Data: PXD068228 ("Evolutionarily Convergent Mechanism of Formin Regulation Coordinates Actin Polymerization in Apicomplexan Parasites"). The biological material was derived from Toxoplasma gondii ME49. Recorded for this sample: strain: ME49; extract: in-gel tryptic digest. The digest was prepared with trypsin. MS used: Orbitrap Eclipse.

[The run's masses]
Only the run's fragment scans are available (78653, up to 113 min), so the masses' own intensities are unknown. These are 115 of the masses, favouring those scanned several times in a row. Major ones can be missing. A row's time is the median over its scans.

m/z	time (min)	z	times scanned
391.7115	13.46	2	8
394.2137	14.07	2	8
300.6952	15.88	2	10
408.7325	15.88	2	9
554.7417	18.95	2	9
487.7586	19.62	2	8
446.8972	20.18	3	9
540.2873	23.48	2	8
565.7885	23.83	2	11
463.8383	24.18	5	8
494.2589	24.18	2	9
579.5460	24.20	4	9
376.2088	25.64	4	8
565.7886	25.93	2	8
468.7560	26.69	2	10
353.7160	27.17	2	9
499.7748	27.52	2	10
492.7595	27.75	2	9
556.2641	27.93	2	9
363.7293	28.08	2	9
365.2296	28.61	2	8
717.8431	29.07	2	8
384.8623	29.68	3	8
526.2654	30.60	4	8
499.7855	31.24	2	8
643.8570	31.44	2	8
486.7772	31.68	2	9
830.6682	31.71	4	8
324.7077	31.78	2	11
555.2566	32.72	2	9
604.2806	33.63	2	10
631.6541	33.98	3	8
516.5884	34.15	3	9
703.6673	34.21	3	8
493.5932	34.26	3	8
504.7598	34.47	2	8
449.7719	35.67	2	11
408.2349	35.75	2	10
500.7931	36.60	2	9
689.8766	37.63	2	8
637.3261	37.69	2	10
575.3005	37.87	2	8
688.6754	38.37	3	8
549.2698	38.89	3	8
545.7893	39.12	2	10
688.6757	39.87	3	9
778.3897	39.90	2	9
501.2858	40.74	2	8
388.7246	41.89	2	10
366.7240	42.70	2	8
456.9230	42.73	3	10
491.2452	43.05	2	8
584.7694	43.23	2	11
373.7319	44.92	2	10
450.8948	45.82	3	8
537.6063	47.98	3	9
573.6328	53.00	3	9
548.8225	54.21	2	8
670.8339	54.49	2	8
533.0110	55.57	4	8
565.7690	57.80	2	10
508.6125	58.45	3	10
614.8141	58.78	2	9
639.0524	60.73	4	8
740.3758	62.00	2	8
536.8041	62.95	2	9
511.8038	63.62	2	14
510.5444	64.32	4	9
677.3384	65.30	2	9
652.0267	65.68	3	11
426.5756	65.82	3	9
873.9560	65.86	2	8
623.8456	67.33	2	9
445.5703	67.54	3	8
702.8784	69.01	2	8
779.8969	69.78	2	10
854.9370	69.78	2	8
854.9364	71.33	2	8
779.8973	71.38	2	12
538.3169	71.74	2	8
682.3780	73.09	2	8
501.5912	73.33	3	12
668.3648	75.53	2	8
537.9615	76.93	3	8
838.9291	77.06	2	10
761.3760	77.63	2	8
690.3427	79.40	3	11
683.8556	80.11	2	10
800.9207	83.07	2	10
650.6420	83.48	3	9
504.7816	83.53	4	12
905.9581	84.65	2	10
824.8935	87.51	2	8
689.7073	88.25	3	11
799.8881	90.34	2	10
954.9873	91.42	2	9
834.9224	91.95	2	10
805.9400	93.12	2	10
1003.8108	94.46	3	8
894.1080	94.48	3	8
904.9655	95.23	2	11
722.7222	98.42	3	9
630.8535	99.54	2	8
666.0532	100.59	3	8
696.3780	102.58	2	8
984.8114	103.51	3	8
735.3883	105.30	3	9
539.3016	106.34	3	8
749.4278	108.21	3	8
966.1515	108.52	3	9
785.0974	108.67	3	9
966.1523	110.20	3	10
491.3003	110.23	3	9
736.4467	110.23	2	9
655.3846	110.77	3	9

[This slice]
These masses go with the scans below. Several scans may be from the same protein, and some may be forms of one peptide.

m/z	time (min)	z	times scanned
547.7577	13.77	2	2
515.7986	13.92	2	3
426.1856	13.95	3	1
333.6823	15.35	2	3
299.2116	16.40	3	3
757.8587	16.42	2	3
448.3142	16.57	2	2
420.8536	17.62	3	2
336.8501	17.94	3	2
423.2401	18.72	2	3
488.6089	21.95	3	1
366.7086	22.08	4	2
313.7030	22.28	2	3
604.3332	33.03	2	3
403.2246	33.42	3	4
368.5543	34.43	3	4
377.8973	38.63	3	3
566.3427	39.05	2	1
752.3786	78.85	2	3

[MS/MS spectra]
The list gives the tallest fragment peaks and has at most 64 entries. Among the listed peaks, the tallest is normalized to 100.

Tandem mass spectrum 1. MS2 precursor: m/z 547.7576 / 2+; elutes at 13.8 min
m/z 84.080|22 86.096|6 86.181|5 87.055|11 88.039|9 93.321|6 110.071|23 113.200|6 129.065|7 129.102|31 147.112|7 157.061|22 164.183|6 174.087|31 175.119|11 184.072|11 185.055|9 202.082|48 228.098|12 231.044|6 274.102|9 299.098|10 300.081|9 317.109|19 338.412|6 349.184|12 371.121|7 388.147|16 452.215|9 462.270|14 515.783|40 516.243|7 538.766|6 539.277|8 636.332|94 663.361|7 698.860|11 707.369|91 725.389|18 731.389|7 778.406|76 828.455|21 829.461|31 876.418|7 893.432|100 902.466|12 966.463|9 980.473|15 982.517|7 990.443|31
Labelled peaks: [(175.119, "y1+ +R"), (349.184, "y3+ +SS"), (462.270, "y4+ +L"), (636.332, "y6+ +SS"), (707.369, "y7+ +A"), (778.406, "y8+ +A"), (893.432, "y9+ +D"), (980.473, "y10+ +S"), (202.082, "b2+ +NS"), (317.109, "b3+ +D"), (388.147, "b4+ +A"), (184.072, "b2-H2O+"), (185.055, "b2-NH3+"), (299.098, "b3-H2O+"), (300.081, "b3-NH3+"), (371.121, "b4-NH3+"), (87.055, "a1+"), (174.087, "a2+"), (274.102, "int SDA"), (86.096, "L/I immonium"), (88.039, "D immonium")]
Call: NSDAASSLSSR [almost certain, 99%]
From: Arginine decarboxylase (TGME49_280700, A0A125YK43)

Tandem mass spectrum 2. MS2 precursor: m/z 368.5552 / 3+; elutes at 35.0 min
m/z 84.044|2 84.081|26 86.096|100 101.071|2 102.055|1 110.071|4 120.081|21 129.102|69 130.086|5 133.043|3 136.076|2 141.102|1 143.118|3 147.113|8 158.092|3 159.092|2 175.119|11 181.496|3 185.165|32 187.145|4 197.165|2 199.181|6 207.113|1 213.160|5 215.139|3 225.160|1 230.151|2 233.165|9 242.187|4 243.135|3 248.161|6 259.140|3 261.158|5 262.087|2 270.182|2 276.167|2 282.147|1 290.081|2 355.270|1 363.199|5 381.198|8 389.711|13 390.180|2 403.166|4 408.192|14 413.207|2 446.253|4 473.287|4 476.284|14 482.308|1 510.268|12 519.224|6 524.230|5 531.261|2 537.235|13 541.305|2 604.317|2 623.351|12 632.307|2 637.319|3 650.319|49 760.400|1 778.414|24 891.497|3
Labelled peaks: [(147.113, "y1+ +K"), (248.161, "y2+ +T"), (408.192, "y3+ +C(+57.02)"), (537.235, "y4+ +E"), (650.319, "y5+ +L"), (778.414, "y6+ +K"), (389.711, "y6++"), (891.497, "y7+ +L"), (446.253, "y7++"), (213.160, "b2+ +IV"), (129.102, "y1-H2O+"), (130.086, "y1-NH3+"), (230.151, "y2-H2O+"), (390.180, "y3-H2O+"), (519.224, "y4-H2O+"), (632.307, "y5-H2O+"), (760.400, "y6-H2O+"), (381.198, "y6-NH3++"), (185.165, "a2+"), (215.139, "int LE-CO"), (242.187, "int LK"), (243.135, "int LE"), (262.087, "int C(+57.02)T"), (290.081, "int EC(+57.02)"), (355.270, "int LKL"), (403.166, "int LEC(+57.02)"), (531.261, "int KLEC(+57.02)"), (84.044, "E-H2O immonium"), (84.081, "K-NH3 immonium"), (86.096, "L/I immonium"), (102.055, "E immonium"), (133.043, "C(cam) immonium")]
Call: IVLKLEC(+57.02)TK [almost certain, 99%]
From: Ribosomal protein RPL44 (RPL44, A0A125YNY1)

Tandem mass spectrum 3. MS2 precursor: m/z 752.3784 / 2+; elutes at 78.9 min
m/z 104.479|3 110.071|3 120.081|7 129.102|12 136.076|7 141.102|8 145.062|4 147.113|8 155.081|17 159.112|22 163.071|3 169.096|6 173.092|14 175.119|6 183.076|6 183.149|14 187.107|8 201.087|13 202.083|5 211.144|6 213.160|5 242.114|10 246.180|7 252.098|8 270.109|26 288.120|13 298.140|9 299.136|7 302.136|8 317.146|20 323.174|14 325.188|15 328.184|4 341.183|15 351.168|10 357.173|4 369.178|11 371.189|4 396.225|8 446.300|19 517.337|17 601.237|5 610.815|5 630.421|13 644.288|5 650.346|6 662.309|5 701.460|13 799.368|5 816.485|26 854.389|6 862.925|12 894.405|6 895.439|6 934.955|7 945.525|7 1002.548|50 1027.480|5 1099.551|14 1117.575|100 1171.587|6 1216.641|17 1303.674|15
Labelled peaks: [(147.113, "y1+ +K"), (246.180, "y2+ +V"), (446.300, "y4+ +SL"), (517.337, "y5+ +A"), (630.421, "y6+ +L"), (701.460, "y7+ +A"), (816.485, "y8+ +D"), (945.525, "y9+ +E"), (1002.548, "y10+ +G"), (1117.575, "y11+ +D"), (1216.641, "y12+ +V"), (1303.674, "y13+ +S"), (201.087, "b2+ +EA"), (288.120, "b3+ +S"), (129.102, "y1-H2O+"), (1099.551, "y11-H2O+"), (183.076, "b2-H2O+"), (270.109, "b3-H2O+"), (369.178, "b4-H2O+"), (173.092, "a2+"), (159.112, "int SV-CO"), (169.096, "int SV-H2O"), (187.107, "int SV"), (213.160, "int LV"), (302.136, "int SVD")]
Call: EASVDGEDALASLVK [almost certain, 99%]
From: Arginine decarboxylase (TGME49_280700, A0A125YK43)

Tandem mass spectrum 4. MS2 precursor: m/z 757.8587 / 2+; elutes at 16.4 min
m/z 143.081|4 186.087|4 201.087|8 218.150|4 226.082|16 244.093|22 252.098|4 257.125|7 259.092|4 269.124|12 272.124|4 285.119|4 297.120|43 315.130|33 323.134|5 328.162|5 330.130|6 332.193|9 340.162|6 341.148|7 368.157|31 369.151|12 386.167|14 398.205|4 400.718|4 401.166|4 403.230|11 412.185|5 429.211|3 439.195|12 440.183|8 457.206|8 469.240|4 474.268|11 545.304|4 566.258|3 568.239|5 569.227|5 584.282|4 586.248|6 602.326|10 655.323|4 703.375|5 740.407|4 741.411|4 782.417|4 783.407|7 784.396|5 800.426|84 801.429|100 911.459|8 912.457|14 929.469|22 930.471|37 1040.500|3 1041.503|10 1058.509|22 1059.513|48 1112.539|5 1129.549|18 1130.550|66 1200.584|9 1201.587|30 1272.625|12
Labelled peaks: [(218.150, "y2+ +AK"), (332.193, "y3+ +N"), (403.230, "y4+ +A"), (474.268, "y5+ +A"), (545.304, "y6+ +A"), (602.326, "y7+ +G"), (703.375, "y8+ +T"), (800.426, "y9+ +P"), (400.718, "y9++"), (929.469, "y10+ +E"), (1058.509, "y11+ +E"), (1129.549, "y12+ +A"), (1200.584, "y13+ +A"), (244.093, "b2+ +EN"), (315.130, "b3+ +A"), (386.167, "b4+ +A"), (457.206, "b5+ +A"), (586.248, "b6+ +E"), (782.417, "y9-H2O+"), (783.407, "y9-NH3+"), (911.459, "y10-H2O+"), (1040.500, "y11-H2O+"), (226.082, "b2-H2O+"), (297.120, "b3-H2O+"), (368.157, "b4-H2O+"), (439.195, "b5-H2O+"), (568.239, "b6-H2O+"), (429.211, "a5+"), (143.081, "int AA"), (186.087, "int NA"), (201.087, "int AE"), (257.125, "int NAA"), (259.092, "int EE"), (272.124, "int AAE"), (328.162, "int NAAA"), (330.130, "int AEE"), (398.205, "int PTGAA"), (401.166, "int AAEE"), (469.240, "int PTGAAA")]
Call: ENAAAEEPTGAAANAK [almost certain, 99%]
From: Arginine decarboxylase (TGME49_280700, A0A125YK43)

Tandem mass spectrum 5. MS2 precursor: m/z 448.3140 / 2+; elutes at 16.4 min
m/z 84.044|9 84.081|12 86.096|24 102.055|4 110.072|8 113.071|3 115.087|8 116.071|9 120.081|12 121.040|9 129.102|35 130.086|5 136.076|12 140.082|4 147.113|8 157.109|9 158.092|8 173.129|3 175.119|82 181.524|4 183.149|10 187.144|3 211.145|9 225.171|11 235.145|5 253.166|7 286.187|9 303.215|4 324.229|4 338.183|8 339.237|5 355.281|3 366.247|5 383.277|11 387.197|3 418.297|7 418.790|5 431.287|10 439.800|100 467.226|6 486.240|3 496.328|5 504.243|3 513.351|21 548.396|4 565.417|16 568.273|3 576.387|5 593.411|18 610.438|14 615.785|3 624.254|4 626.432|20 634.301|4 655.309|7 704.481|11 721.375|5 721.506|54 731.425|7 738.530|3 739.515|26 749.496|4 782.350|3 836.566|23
Labelled peaks: [(175.119, "y1+ +R"), (303.215, "y2+ +K"), (513.351, "y4+ +PI"), (626.432, "y5+ +L"), (739.515, "y6+ +L"), (383.277, "b3+ +RLL"), (593.411, "b5+ +PI"), (721.506, "b6+ +K"), (157.109, "y1-H2O+"), (158.092, "y1-NH3+"), (286.187, "y2-NH3+"), (496.328, "y4-NH3+"), (253.166, "b2-NH3+"), (366.247, "b3-NH3+"), (576.387, "b5-NH3+"), (704.481, "b6-NH3+"), (355.281, "a3+"), (565.417, "a5+"), (439.800, "parent-NH3++"), (183.149, "int LP-CO"), (211.145, "int LP"), (324.229, "int LLP"), (339.237, "int PIK"), (84.081, "K-NH3 immonium"), (86.096, "L/I immonium")]
Call: RLLPIKR [almost certain, 98%]
From: Ribosomal protein RPL44 (RPL44, A0A125YNY1)

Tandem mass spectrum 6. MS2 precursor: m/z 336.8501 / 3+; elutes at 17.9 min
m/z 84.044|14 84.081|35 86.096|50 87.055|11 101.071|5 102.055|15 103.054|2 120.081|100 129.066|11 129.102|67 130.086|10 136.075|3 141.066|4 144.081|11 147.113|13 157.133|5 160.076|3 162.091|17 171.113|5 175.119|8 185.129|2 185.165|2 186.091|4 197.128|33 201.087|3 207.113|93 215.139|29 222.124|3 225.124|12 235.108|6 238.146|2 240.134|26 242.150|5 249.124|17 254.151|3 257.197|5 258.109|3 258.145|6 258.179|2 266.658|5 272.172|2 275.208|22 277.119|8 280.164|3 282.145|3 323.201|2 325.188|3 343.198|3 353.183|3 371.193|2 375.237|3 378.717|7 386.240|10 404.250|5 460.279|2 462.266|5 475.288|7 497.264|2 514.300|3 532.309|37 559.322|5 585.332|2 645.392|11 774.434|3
Labelled peaks: [(147.113, "y1+ +K"), (275.208, "y2+ +K"), (404.250, "y3+ +E"), (475.288, "y4+ +A"), (238.146, "y4++"), (532.309, "y5+ +G"), (266.658, "y5++"), (645.392, "y6+ +L"), (323.201, "y6++"), (774.434, "y7+ +E"), (235.108, "b2+ +SF"), (129.102, "y1-H2O+"), (130.086, "y1-NH3+"), (257.197, "y2-H2O+"), (258.179, "y2-NH3+"), (386.240, "y3-H2O+"), (514.300, "y5-H2O+"), (258.145, "y5-NH3++"), (378.717, "y7-H2O++"), (207.113, "a2+"), (101.071, "int GA-CO"), (129.066, "int GA"), (171.113, "int LG"), (201.087, "int AE"), (242.150, "int LGA"), (249.124, "int FE-CO"), (258.109, "int GAE"), (277.119, "int FE"), (371.193, "int ELGA"), (84.044, "E-H2O immonium"), (84.081, "K-NH3 immonium"), (86.096, "L/I immonium"), (102.055, "E immonium"), (120.081, "F immonium")]
Call: SFELGAEKK [almost certain, 99%]
From: Ribosomal protein RPL44 (RPL44, A0A125YNY1)

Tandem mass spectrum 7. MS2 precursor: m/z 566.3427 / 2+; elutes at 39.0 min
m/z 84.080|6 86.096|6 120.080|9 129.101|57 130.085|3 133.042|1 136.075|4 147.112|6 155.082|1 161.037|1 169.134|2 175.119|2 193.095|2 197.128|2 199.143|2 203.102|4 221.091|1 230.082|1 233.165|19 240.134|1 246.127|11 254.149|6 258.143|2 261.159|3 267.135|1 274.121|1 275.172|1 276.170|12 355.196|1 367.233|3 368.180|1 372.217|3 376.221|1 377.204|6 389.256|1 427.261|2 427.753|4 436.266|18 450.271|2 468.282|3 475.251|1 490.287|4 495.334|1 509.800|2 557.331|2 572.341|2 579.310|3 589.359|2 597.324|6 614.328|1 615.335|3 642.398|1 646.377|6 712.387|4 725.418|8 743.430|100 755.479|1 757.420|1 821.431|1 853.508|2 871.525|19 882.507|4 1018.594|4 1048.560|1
Labelled peaks: [(147.112, "y1+ +K"), (377.204, "y3+ +TE"), (490.287, "y4+ +L"), (589.359, "y5+ +V"), (646.377, "y6+ +G"), (743.430, "y7+ +P"), (372.217, "y7++"), (871.525, "y8+ +K"), (436.266, "y8++"), (1018.594, "y9+ +F"), (509.800, "y9++"), (261.159, "b2+ +LF"), (389.256, "b3+ +K"), (642.398, "b6+ +PGV"), (755.479, "b7+ +L"), (129.101, "y1-H2O+"), (130.085, "y1-NH3+"), (258.143, "y2-H2O+"), (725.418, "y7-H2O+"), (853.508, "y8-H2O+"), (427.261, "y8-H2O++"), (427.753, "y8-NH3++"), (233.165, "a2+"), (155.082, "int PG"), (254.149, "int PGV"), (276.170, "int FK"), (367.233, "int PGVL"), (468.282, "int PGVLT"), (597.324, "int PGVLTE"), (84.080, "K-NH3 immonium"), (86.096, "L/I immonium"), (120.080, "F immonium")]
Call: LFKPGVLTEK [almost certain, 99%]
From: Arginine decarboxylase (TGME49_280700, A0A125YK43)

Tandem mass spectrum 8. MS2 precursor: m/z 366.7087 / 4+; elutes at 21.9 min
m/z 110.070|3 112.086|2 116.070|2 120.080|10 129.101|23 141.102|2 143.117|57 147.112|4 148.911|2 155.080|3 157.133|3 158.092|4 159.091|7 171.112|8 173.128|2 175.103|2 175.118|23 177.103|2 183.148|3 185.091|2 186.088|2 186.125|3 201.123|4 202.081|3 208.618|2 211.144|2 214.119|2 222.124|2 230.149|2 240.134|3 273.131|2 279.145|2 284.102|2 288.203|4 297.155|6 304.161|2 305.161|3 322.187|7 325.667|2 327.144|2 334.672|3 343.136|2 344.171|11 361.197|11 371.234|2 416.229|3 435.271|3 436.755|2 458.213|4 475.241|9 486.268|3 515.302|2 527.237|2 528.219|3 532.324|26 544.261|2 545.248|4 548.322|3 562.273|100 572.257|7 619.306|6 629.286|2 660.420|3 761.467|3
Labelled peaks: [(175.118, "y1+ +R"), (322.187, "y2+ +F"), (435.271, "y3+ +I"), (532.324, "y4+ +P"), (660.420, "y5+ +K"), (761.467, "y6+ +T"), (158.092, "y1-NH3+"), (305.161, "y2-NH3+"), (515.302, "y4-NH3+"), (436.755, "y7-NH3++"), (240.134, "b2-NH3+"), (120.080, "b2-H2O++"), (297.155, "b3-NH3+"), (222.124, "b4-H2O++"), (279.145, "b6-H2O++"), (112.086, "R-NH3 immonium")]
Call: QKGFGGQTKPIFR [almost certain, 99%]
From: Ribosomal protein RPL44 (RPL44, A0A125YNY1)

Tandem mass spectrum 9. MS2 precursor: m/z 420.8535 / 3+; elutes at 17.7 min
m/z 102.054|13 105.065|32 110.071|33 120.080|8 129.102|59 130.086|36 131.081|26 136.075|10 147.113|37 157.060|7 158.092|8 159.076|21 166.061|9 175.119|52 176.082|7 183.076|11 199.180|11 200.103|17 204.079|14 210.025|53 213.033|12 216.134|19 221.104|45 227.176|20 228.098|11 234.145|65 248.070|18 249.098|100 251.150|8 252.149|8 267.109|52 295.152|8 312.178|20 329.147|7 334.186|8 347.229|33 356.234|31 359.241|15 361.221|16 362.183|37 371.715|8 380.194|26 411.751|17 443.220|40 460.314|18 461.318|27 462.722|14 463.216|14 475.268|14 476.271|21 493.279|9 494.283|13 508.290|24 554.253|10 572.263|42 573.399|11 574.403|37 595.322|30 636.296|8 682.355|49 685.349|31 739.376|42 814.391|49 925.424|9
Labelled peaks: [(175.119, "y1+ +R"), (312.178, "y2+ +H"), (443.220, "y3+ +M"), (572.263, "y4+ +E"), (685.349, "y5+ +L"), (814.391, "y6+ +E"), (248.070, "b2+ +SC(+57.02)"), (158.092, "y1-NH3+"), (295.152, "y2-NH3+"), (554.253, "y4-H2O+"), (925.424, "y7-NH3+"), (462.722, "y7-H2O++"), (463.216, "y7-NH3++"), (329.147, "int AQE"), (102.054, "E immonium"), (110.071, "H immonium")]
Call: SC(+57.02)AQELEMHR [almost certain, 99%]
From: Arginine decarboxylase (TGME49_280700, A0A125YK43)
Probable co-eluting peptide: EHILLSK (2+), giving y1+ 147.113, y2+ 234.145, b2+ 267.109, y3+ 347.229, b3+ 380.194, y4+ 460.314, b4+ 493.279, y5+ 573.399

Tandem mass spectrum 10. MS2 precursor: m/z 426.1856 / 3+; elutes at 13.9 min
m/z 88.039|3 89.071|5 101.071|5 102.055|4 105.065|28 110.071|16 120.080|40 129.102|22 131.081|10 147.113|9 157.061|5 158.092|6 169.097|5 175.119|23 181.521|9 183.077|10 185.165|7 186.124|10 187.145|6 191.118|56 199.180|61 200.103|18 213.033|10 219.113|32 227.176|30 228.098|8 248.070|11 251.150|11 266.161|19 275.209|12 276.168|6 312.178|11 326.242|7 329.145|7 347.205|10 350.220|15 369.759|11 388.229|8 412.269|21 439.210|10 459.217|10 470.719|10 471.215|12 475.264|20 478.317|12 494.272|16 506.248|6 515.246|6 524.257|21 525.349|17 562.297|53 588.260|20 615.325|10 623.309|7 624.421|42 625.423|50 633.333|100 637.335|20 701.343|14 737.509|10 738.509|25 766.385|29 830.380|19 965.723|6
Compared with scan 9, this peptide measures about 16.00 Da heavier. The peaks in common include that scan's b2+, y1+ and y2+. Moved by the same mass: that scan's y3+ to 459.217, y4+ to 588.260, y5+ to 701.343, y6+ to 830.380.
Labelled peaks: [(175.119, "y1+ +R"), (312.178, "y2+ +H"), (459.217, "y3+ +M(+15.99)"), (588.260, "y4+ +E"), (701.343, "y5+ +L"), (830.380, "y6+ +E"), (515.246, "y8++ +AQ"), (248.070, "b2+ +SC(+57.02)"), (158.092, "y1-NH3+"), (524.257, "y4-CH4SO+"), (766.385, "y6-CH4SO+"), (470.719, "y7-H2O++"), (471.215, "y7-NH3++"), (101.071, "Q immonium"), (102.055, "E immonium"), (110.071, "H immonium")]
Call: SC(+57.02)AQELEM(+15.99)HR [highly likely, 90%]
From: Arginine decarboxylase (TGME49_280700, A0A125YK43)

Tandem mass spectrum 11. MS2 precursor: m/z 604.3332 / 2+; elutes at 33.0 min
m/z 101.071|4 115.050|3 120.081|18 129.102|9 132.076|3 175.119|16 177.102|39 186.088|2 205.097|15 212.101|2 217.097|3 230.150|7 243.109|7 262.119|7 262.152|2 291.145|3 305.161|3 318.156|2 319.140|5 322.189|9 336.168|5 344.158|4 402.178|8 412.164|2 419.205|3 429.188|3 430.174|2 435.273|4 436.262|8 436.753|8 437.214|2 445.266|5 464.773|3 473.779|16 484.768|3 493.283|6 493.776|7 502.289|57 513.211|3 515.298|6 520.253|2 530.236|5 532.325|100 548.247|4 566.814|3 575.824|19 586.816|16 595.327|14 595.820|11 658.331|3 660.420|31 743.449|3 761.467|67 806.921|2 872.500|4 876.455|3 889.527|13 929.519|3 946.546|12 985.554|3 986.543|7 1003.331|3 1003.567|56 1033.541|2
Relative to scan 8, the neutral mass is about 256.15 Da lighter. The peaks in common include scan 8's y1+, y2+, y3+, y4+, y5+ and y6+.
Labelled peaks: [(175.119, "y1+ +R"), (322.189, "y2+ +F"), (435.273, "y3+ +I"), (532.325, "y4+ +P"), (660.420, "y5+ +K"), (761.467, "y6+ +T"), (889.527, "y7+ +Q"), (445.266, "y7++"), (946.546, "y8+ +G"), (473.779, "y8++"), (1003.567, "y9+ +G"), (502.289, "y9++"), (575.824, "y10++ +F"), (205.097, "b2+ +GF"), (262.119, "b3+ +G"), (319.140, "b4+ +G"), (548.247, "b6+ +QT"), (1033.541, "b10+"), (305.161, "y2-NH3+"), (515.298, "y4-NH3+"), (872.500, "y7-NH3+"), (436.262, "y7-H2O++"), (436.753, "y7-NH3++"), (929.519, "y8-NH3+"), (464.773, "y8-H2O++"), (985.554, "y9-H2O+"), (986.543, "y9-NH3+"), (493.283, "y9-H2O++"), (493.776, "y9-NH3++"), (566.814, "y10-H2O++"), (429.188, "b5-H2O+"), (430.174, "b5-NH3+"), (530.236, "b6-H2O+"), (658.331, "b7-H2O+"), (177.102, "a2+"), (291.145, "a4+"), (520.253, "a6+"), (595.327, "parent-H2O++"), (595.820, "parent-NH3++"), (115.050, "int GG"), (186.088, "int GQ"), (230.150, "int TK"), (243.109, "int GGQ"), (344.158, "int GGQT"), (101.071, "Q immonium"), (120.081, "F immonium")]
Call: GFGGQTKPIFR [almost certain, 99%]
From: Ribosomal protein RPL44 (RPL44, A0A125YNY1)

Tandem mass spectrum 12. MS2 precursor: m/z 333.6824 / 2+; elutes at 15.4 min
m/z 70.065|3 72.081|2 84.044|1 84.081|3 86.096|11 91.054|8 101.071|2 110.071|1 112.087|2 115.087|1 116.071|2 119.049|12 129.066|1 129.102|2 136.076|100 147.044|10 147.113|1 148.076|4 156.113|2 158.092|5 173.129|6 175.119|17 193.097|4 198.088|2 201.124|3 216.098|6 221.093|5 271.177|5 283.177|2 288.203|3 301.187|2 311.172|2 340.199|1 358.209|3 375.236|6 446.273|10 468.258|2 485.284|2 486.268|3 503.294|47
Labelled peaks: no assignments
Call: no peptide assigned

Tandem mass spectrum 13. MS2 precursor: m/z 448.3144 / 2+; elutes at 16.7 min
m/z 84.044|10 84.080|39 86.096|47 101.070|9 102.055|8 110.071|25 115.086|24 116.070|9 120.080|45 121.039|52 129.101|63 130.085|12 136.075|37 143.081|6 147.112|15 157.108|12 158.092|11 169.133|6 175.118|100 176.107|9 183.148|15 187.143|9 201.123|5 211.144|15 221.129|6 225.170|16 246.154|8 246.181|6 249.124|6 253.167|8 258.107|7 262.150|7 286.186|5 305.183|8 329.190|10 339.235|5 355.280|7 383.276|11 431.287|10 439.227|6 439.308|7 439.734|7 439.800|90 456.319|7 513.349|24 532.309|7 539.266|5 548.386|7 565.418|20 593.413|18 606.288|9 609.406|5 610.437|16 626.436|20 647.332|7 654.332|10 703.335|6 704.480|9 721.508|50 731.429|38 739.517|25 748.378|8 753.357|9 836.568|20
Same precursor as scan 5 and at about the same time. Shared peaks include that scan's b3+, b5+, b6+, y1+, y4+, y5+ and y6+.
Labelled peaks: [(175.118, "y1+ +R"), (513.349, "y4+ +PIK"), (626.436, "y5+ +L"), (739.517, "y6+ +L"), (383.276, "b3+ +RLL"), (593.413, "b5+ +PI"), (721.508, "b6+ +K"), (157.108, "y1-H2O+"), (158.092, "y1-NH3+"), (286.186, "y2-NH3+"), (609.406, "y5-NH3+"), (253.167, "b2-NH3+"), (704.480, "b6-NH3+"), (355.280, "a3+"), (565.418, "a5+"), (439.308, "parent-H2O++"), (439.800, "parent-NH3++"), (84.080, "K-NH3 immonium"), (86.096, "L/I immonium")]
Call: RLLPIKR [almost certain, 98%]
From: Ribosomal protein RPL44 (RPL44, A0A125YNY1)

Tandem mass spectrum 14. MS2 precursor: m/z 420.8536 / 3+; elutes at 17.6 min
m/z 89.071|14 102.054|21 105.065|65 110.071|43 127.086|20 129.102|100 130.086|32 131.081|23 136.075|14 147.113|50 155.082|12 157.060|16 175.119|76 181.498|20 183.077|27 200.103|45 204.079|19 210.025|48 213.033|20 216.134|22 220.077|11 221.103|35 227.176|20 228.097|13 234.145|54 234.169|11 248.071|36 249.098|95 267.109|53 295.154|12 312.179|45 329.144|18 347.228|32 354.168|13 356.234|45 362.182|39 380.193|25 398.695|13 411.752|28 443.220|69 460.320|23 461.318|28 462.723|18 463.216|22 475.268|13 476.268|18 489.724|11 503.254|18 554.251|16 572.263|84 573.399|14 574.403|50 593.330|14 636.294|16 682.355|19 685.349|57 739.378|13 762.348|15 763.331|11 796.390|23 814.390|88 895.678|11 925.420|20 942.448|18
The same precursor as scan 9 and at about the same time. Recurring here: scan 9's b2+, y1+, y2+, y3+, y4+, y5+ and y6+.
Labelled peaks: [(175.119, "y1+ +R"), (312.179, "y2+ +H"), (443.220, "y3+ +M"), (572.263, "y4+ +E"), (685.349, "y5+ +L"), (814.390, "y6+ +E"), (942.448, "y7+ +Q"), (248.071, "b2+ +SC(+57.02)"), (295.154, "y2-NH3+"), (554.251, "y4-H2O+"), (398.695, "y6-H2O++"), (925.420, "y7-NH3+"), (462.723, "y7-H2O++"), (463.216, "y7-NH3++"), (220.077, "a2+"), (329.144, "int AQE"), (102.054, "E immonium"), (110.071, "H immonium")]
Call: SC(+57.02)AQELEMHR [almost certain, 99%]
From: Arginine decarboxylase (TGME49_280700, A0A125YK43)

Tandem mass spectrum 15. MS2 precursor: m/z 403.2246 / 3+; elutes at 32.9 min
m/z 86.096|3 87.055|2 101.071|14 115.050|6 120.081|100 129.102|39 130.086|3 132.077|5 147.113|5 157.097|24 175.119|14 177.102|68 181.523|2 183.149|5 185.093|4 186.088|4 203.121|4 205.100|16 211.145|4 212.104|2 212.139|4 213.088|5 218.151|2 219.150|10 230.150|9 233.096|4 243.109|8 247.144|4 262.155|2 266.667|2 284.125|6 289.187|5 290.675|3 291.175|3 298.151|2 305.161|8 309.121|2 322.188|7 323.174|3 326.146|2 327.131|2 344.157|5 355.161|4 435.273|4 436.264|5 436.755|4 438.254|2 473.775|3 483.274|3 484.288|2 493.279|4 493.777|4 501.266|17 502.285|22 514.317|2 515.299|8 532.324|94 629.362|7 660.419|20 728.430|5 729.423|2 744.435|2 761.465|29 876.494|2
Same neutral mass as scan 11, in a different charge state and at about the same time. Shared peaks include that scan's y1+, y2+, y3+, y4+, y5+, y6+, y8++ and y9++.
Labelled peaks: [(175.119, "y1+ +R"), (322.188, "y2+ +F"), (435.273, "y3+ +I"), (532.324, "y4+ +P"), (266.667, "y4++"), (660.419, "y5+ +K"), (761.465, "y6+ +T"), (473.775, "y8++ +GQ"), (502.285, "y9++ +G"), (205.100, "b2+ +GF"), (305.161, "y2-NH3+"), (514.317, "y4-H2O+"), (515.299, "y4-NH3+"), (744.435, "y6-NH3+"), (436.264, "y7-H2O++"), (436.755, "y7-NH3++"), (493.279, "y9-H2O++"), (493.777, "y9-NH3++"), (177.102, "a2+"), (87.055, "int GG-CO"), (115.050, "int GG"), (183.149, "int PI-CO"), (186.088, "int GQ"), (211.145, "int PI"), (212.139, "int TK-H2O"), (230.150, "int TK"), (243.109, "int GGQ"), (344.157, "int GGQT"), (86.096, "L/I immonium"), (101.071, "Q immonium"), (120.081, "F immonium")]
Call: GFGGQTKPIFR [almost certain, 99%]
From: Ribosomal protein RPL44 (RPL44, A0A125YNY1)
Probable co-eluting peptide: TMVFVKPDAAK (3+), giving y1+ 147.113, y2+ 218.151, b2+ 233.096, y3+ 289.187, y5+ 501.266, y6+ 629.362, y7+ 728.430

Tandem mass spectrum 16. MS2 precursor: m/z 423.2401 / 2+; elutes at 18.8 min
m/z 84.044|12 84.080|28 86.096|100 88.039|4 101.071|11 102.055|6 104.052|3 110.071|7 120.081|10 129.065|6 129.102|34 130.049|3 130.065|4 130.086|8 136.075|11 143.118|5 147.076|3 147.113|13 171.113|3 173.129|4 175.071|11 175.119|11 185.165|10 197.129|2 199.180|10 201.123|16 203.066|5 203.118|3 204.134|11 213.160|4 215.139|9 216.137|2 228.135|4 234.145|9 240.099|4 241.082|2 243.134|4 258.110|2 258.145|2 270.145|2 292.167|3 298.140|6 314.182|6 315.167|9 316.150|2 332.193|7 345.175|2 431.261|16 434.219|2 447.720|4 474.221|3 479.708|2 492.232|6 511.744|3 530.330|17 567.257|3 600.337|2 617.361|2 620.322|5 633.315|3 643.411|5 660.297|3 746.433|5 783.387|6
Labelled peaks: [(147.113, "y1+ +K"), (204.134, "y2+ +G"), (332.193, "y3+ +Q"), (431.261, "y4+ +V"), (216.137, "y4++"), (530.330, "y5+ +V"), (643.411, "y6+ +L"), (203.066, "b2+ +DS"), (316.150, "b3+ +L"), (129.102, "y1-H2O+"), (130.086, "y1-NH3+"), (314.182, "y3-H2O+"), (315.167, "y3-NH3+"), (298.140, "b3-H2O+"), (88.039, "a1+"), (175.071, "a2+"), (173.129, "int SL-CO"), (185.165, "int LV-CO"), (201.123, "int SL"), (213.160, "int LV"), (228.135, "int VQ"), (84.044, "Q-NH3 immonium"), (84.080, "K-NH3 immonium"), (86.096, "L/I immonium"), (101.071, "Q immonium")]
Call: DSLVVQGK [almost certain, 99%]
From: Ribosomal protein RPL44 (RPL44, A0A125YNY1)

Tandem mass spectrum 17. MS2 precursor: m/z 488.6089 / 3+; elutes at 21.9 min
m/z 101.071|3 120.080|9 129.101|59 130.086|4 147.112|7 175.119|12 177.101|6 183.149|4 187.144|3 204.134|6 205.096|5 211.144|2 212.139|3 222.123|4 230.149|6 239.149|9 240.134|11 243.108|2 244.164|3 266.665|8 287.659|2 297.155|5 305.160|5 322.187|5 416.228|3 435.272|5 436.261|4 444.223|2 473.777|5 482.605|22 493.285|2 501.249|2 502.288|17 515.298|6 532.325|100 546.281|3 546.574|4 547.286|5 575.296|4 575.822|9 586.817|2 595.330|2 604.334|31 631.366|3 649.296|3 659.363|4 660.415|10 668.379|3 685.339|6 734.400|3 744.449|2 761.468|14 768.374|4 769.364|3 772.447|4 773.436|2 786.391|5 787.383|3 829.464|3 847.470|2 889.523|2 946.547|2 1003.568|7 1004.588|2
Same neutral mass as scan 8, in a different charge state and at about the same time. The peaks in common include that scan's y1+, y2+, y3+, y4+, y5+ and y6+.
Labelled peaks: [(175.119, "y1+ +R"), (322.187, "y2+ +F"), (435.272, "y3+ +I"), (532.325, "y4+ +P"), (266.665, "y4++"), (660.415, "y5+ +K"), (761.468, "y6+ +T"), (889.523, "y7+ +Q"), (946.547, "y8+ +G"), (473.777, "y8++"), (1003.568, "y9+ +G"), (502.288, "y9++"), (575.822, "y10++ +F"), (604.334, "y11++ +G"), (668.379, "y12++ +K"), (575.296, "b6+"), (305.160, "y2-NH3+"), (515.298, "y4-NH3+"), (436.261, "y7-H2O++"), (493.285, "y9-H2O++"), (595.330, "y11-H2O++"), (239.149, "b2-H2O+"), (240.134, "b2-NH3+"), (120.080, "b2-H2O++"), (297.155, "b3-NH3+"), (444.223, "b4-NH3+"), (222.123, "b4-H2O++"), (501.249, "b5-NH3+"), (685.339, "b7-H2O+"), (786.391, "b8-H2O+"), (101.071, "a1+"), (482.605, "parent-H2O+++"), (177.101, "int GF-CO"), (183.149, "int PI-CO"), (205.096, "int GF"), (211.144, "int PI"), (212.139, "int TK-H2O"), (230.149, "int TK"), (243.108, "int GGQ")]
Call: QKGFGGQTKPIFR [almost certain, 99%]
From: Ribosomal protein RPL44 (RPL44, A0A125YNY1)

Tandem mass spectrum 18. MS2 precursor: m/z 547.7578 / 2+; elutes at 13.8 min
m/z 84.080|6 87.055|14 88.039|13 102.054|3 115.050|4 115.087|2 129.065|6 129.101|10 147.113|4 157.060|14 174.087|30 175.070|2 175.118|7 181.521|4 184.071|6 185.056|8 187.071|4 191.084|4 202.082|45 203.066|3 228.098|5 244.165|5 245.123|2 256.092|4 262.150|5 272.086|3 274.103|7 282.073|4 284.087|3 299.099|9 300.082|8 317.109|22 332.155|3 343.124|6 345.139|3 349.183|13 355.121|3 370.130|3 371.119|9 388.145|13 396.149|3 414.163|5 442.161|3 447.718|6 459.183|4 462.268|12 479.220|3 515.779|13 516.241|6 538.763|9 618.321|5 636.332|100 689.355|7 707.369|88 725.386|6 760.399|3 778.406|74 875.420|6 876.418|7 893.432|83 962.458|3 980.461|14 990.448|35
Same precursor as scan 1 and at about the same time. The peaks in common include scan 1's y1+, y3+, y4+, y6+, y7+, y8+, y9+ and y10+.
Labelled peaks: [(175.118, "y1+ +R"), (262.150, "y2+ +S"), (349.183, "y3+ +S"), (462.268, "y4+ +L"), (636.332, "y6+ +SS"), (707.369, "y7+ +A"), (778.406, "y8+ +A"), (893.432, "y9+ +D"), (980.461, "y10+ +S"), (202.082, "b2+ +NS"), (317.109, "b3+ +D"), (388.145, "b4+ +A"), (459.183, "b5+ +A"), (245.123, "y2-NH3+"), (332.155, "y3-NH3+"), (618.321, "y6-H2O+"), (689.355, "y7-H2O+"), (760.399, "y8-H2O+"), (875.420, "y9-H2O+"), (962.458, "y10-H2O+"), (184.071, "b2-H2O+"), (185.056, "b2-NH3+"), (299.099, "b3-H2O+"), (300.082, "b3-NH3+"), (371.119, "b4-NH3+"), (442.161, "b5-NH3+"), (87.055, "a1+"), (174.087, "a2+"), (157.060, "int SS-H2O"), (175.070, "int SS"), (187.071, "int DA"), (203.066, "int SD"), (256.092, "int SDA-H2O"), (274.103, "int SDA"), (345.139, "int SDAA"), (88.039, "D immonium")]
Call: NSDAASSLSSR [almost certain, 99%]
From: Arginine decarboxylase (TGME49_280700, A0A125YK43)

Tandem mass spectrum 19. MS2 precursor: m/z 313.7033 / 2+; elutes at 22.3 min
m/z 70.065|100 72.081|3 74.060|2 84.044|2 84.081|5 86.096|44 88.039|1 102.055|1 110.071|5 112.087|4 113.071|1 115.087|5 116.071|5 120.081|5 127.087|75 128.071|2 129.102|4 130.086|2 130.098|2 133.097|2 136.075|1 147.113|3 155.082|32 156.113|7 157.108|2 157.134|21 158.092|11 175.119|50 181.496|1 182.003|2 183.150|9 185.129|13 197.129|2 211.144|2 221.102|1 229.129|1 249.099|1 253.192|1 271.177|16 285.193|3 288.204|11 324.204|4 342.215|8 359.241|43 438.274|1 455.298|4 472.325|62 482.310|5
Labelled peaks: no assignments
Call: no confident match

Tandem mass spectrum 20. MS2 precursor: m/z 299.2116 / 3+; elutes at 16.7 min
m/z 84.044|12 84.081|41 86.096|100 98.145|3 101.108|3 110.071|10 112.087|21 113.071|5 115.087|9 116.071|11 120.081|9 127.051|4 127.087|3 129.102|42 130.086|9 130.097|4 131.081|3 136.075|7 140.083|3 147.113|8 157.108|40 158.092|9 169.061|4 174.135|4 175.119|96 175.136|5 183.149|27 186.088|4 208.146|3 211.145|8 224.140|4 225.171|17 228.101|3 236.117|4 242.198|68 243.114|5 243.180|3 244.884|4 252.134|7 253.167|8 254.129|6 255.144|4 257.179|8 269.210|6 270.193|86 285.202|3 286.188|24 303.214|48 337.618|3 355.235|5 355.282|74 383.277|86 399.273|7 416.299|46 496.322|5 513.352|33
The same neutral mass as scan 5, at another charge and at about the same time. Shared peaks include scan 5's b3+, y1+, y2+ and y4+.
Labelled peaks: [(175.119, "y1+ +R"), (303.214, "y2+ +K"), (416.299, "y3+ +I"), (513.352, "y4+ +P"), (257.179, "y4++"), (270.193, "b2+ +RL"), (383.277, "b3+ +L"), (157.108, "y1-H2O+"), (158.092, "y1-NH3+"), (285.202, "y2-H2O+"), (286.188, "y2-NH3+"), (399.273, "y3-NH3+"), (496.322, "y4-NH3+"), (253.167, "b2-NH3+"), (127.087, "b2-NH3++"), (242.198, "a2+"), (355.282, "a3+"), (183.149, "int LP-CO"), (211.145, "int LP"), (84.081, "K-NH3 immonium"), (86.096, "L/I immonium"), (101.108, "K immonium"), (112.087, "R-NH3 immonium")]
Call: RLLPIKR [highly likely, 95%]
From: Ribosomal protein RPL44 (RPL44, A0A125YNY1)

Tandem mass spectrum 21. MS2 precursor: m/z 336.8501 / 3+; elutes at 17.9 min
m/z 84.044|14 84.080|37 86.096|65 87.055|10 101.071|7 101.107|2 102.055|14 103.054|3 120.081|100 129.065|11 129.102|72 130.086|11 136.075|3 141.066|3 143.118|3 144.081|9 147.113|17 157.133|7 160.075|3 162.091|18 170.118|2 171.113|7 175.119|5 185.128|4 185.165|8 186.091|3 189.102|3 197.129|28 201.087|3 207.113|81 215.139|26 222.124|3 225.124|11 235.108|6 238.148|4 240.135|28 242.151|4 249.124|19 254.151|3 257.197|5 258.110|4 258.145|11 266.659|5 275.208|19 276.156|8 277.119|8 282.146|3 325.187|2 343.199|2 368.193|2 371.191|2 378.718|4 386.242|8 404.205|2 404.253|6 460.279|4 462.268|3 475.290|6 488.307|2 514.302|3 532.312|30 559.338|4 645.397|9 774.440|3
The same precursor as scan 6 and at about the same time. Recurring here: that scan's y2+, y3+, y4+, y4++, y5+, y5++, y6+ and y7+.
Labelled peaks: [(147.113, "y1+ +K"), (275.208, "y2+ +K"), (404.253, "y3+ +E"), (475.290, "y4+ +A"), (238.148, "y4++"), (532.312, "y5+ +G"), (266.659, "y5++"), (645.397, "y6+ +L"), (774.440, "y7+ +E"), (235.108, "b2+ +SF"), (129.102, "y1-H2O+"), (130.086, "y1-NH3+"), (257.197, "y2-H2O+"), (386.242, "y3-H2O+"), (514.302, "y5-H2O+"), (258.145, "y5-NH3++"), (378.718, "y7-H2O++"), (207.113, "a2+"), (101.071, "int GA-CO"), (129.065, "int GA"), (143.118, "int LG-CO"), (171.113, "int LG"), (201.087, "int AE"), (242.151, "int LGA"), (249.124, "int FE-CO"), (258.110, "int GAE"), (277.119, "int FE"), (371.191, "int ELGA"), (84.044, "E-H2O immonium"), (84.080, "K-NH3 immonium"), (86.096, "L/I immonium"), (101.107, "K immonium"), (102.055, "E immonium"), (120.081, "F immonium")]
Call: SFELGAEKK [almost certain, 99%]
From: Ribosomal protein RPL44 (RPL44, A0A125YNY1)

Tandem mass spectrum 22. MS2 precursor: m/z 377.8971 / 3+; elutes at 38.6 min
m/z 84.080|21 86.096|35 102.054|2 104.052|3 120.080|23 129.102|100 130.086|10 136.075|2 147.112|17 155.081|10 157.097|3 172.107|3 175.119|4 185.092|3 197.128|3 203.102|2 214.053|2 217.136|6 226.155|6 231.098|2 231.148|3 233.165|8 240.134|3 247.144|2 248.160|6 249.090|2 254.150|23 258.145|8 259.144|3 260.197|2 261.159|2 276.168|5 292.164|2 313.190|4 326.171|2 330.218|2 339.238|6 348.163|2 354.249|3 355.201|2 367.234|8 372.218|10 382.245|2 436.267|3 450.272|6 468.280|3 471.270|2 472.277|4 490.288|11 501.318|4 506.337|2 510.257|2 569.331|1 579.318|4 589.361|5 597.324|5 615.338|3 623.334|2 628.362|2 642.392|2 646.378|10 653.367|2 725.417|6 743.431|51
The same neutral mass as scan 7, at another charge and at about the same time. The peaks in common include scan 7's b6+, y1+, y4+, y5+, y6+, y7+, y7++ and y8++.
Labelled peaks: [(147.112, "y1+ +K"), (490.288, "y4+ +LTE"), (589.361, "y5+ +V"), (646.378, "y6+ +G"), (743.431, "y7+ +P"), (372.218, "y7++"), (436.267, "y8++ +K"), (261.159, "b2+ +LF"), (642.392, "b6+"), (129.102, "y1-H2O+"), (130.086, "y1-NH3+"), (258.145, "y2-H2O+"), (472.277, "y4-H2O+"), (628.362, "y6-H2O+"), (725.417, "y7-H2O+"), (313.190, "b6-NH3++"), (233.165, "a2+"), (155.081, "int PG"), (157.097, "int GV"), (203.102, "int TE-CO"), (226.155, "int KP"), (231.098, "int TE"), (254.150, "int PGV"), (367.234, "int PGVL"), (382.245, "int KPGV"), (468.280, "int PGVLT"), (597.324, "int PGVLTE"), (84.080, "K-NH3 immonium"), (86.096, "L/I immonium"), (102.054, "E immonium"), (120.080, "F immonium")]
Call: LFKPGVLTEK [almost certain, 99%]
From: Arginine decarboxylase (TGME49_280700, A0A125YK43)

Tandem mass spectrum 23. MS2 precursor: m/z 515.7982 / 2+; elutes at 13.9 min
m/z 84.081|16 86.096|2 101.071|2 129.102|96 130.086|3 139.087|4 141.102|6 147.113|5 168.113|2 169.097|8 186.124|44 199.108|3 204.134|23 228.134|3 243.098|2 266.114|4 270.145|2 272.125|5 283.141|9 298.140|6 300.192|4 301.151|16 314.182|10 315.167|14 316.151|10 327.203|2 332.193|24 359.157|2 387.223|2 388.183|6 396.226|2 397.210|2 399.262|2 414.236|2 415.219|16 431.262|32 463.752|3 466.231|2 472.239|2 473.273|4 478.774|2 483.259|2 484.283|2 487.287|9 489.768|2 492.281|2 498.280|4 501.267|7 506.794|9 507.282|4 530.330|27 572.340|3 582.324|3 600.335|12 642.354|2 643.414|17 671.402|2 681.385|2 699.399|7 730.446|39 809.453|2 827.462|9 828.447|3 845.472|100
Compared with scan 16, this peptide measures about 185.12 Da heavier. The peaks in common include scan 16's y1+, y2+, y3+, y4+, y5+ and y6+. Shifted by that mass: that scan's b2+ to 388.183 (b4+ here), b3+ to 501.267 (b5+ here).
Labelled peaks: [(147.113, "y1+ +K"), (204.134, "y2+ +G"), (332.193, "y3+ +Q"), (431.262, "y4+ +V"), (530.330, "y5+ +V"), (643.414, "y6+ +L"), (730.446, "y7+ +S"), (845.472, "y8+ +D"), (487.287, "y9++ +K"), (186.124, "b2+ +GK"), (301.151, "b3+ +D"), (388.183, "b4+ +S"), (501.267, "b5+ +L"), (600.335, "b6+ +V"), (699.399, "b7+ +V"), (827.462, "b8+ +Q"), (414.236, "b8++"), (129.102, "y1-H2O+"), (130.086, "y1-NH3+"), (314.182, "y3-H2O+"), (315.167, "y3-NH3+"), (828.447, "y8-NH3+"), (478.774, "y9-NH3++"), (168.113, "b2-H2O+"), (169.097, "b2-NH3+"), (283.141, "b3-H2O+"), (483.259, "b5-H2O+"), (582.324, "b6-H2O+"), (809.453, "b8-H2O+"), (473.273, "a5+"), (572.340, "a6+"), (506.794, "parent-H2O++"), (507.282, "parent-NH3++"), (228.134, "int VQ"), (298.140, "int DSL-H2O"), (300.192, "int SLV"), (316.151, "int DSL"), (327.203, "int VVQ"), (399.262, "int SLVV"), (415.219, "int DSLV"), (84.081, "K-NH3 immonium"), (86.096, "L/I immonium"), (101.071, "Q immonium")]
Call: GKDSLVVQGK [almost certain, 99%]
From: Ribosomal protein RPL44 (RPL44, A0A125YNY1)

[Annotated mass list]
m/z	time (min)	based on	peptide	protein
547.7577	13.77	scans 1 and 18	NSDAASSLSSR	Arginine decarboxylase (A0A125YK43)
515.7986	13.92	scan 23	GKDSLVVQGK	RPL44
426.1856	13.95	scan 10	SC(+57.02)AQELEM(+15.99)HR	Arginine decarboxylase (A0A125YK43)
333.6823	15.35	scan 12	not assigned	-
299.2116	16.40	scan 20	RLLPIKR	RPL44
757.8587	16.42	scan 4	ENAAAEEPTGAAANAK	Arginine decarboxylase (A0A125YK43)
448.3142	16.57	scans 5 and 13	RLLPIKR	RPL44
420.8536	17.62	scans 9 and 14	SC(+57.02)AQELEMHR	Arginine decarboxylase (A0A125YK43)
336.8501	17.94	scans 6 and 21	SFELGAEKK	RPL44
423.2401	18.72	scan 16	DSLVVQGK	RPL44
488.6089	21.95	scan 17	QKGFGGQTKPIFR	RPL44
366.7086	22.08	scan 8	QKGFGGQTKPIFR	RPL44
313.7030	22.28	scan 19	not assigned	-
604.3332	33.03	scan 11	GFGGQTKPIFR	RPL44
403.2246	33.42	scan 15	GFGGQTKPIFR	RPL44
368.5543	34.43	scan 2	IVLKLEC(+57.02)TK	RPL44
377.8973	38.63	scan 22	LFKPGVLTEK	Arginine decarboxylase (A0A125YK43)
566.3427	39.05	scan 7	LFKPGVLTEK	Arginine decarboxylase (A0A125YK43)
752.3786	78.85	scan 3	EASVDGEDALASLVK	Arginine decarboxylase (A0A125YK43)

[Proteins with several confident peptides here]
- Scans 1, 3, 4, 7, 9, 10, 14, 18 and 22: 5 peptides of Arginine decarboxylase (TGME49_280700, A0A125YK43). These scans cover residues 938-947, 994-1009, 1020-1034, 1118-1127 and 1204-1214 of its 1225 residues.
- Scans 2, 5, 6, 8, 11, 13, 15, 16, 17, 20, 21 and 23: 7 peptides of Ribosomal protein RPL44 (RPL44, A0A125YNY1). These scans cover residues 31-40, 47-59, 68-76, 81-87 and 90-98 of its 105 residues.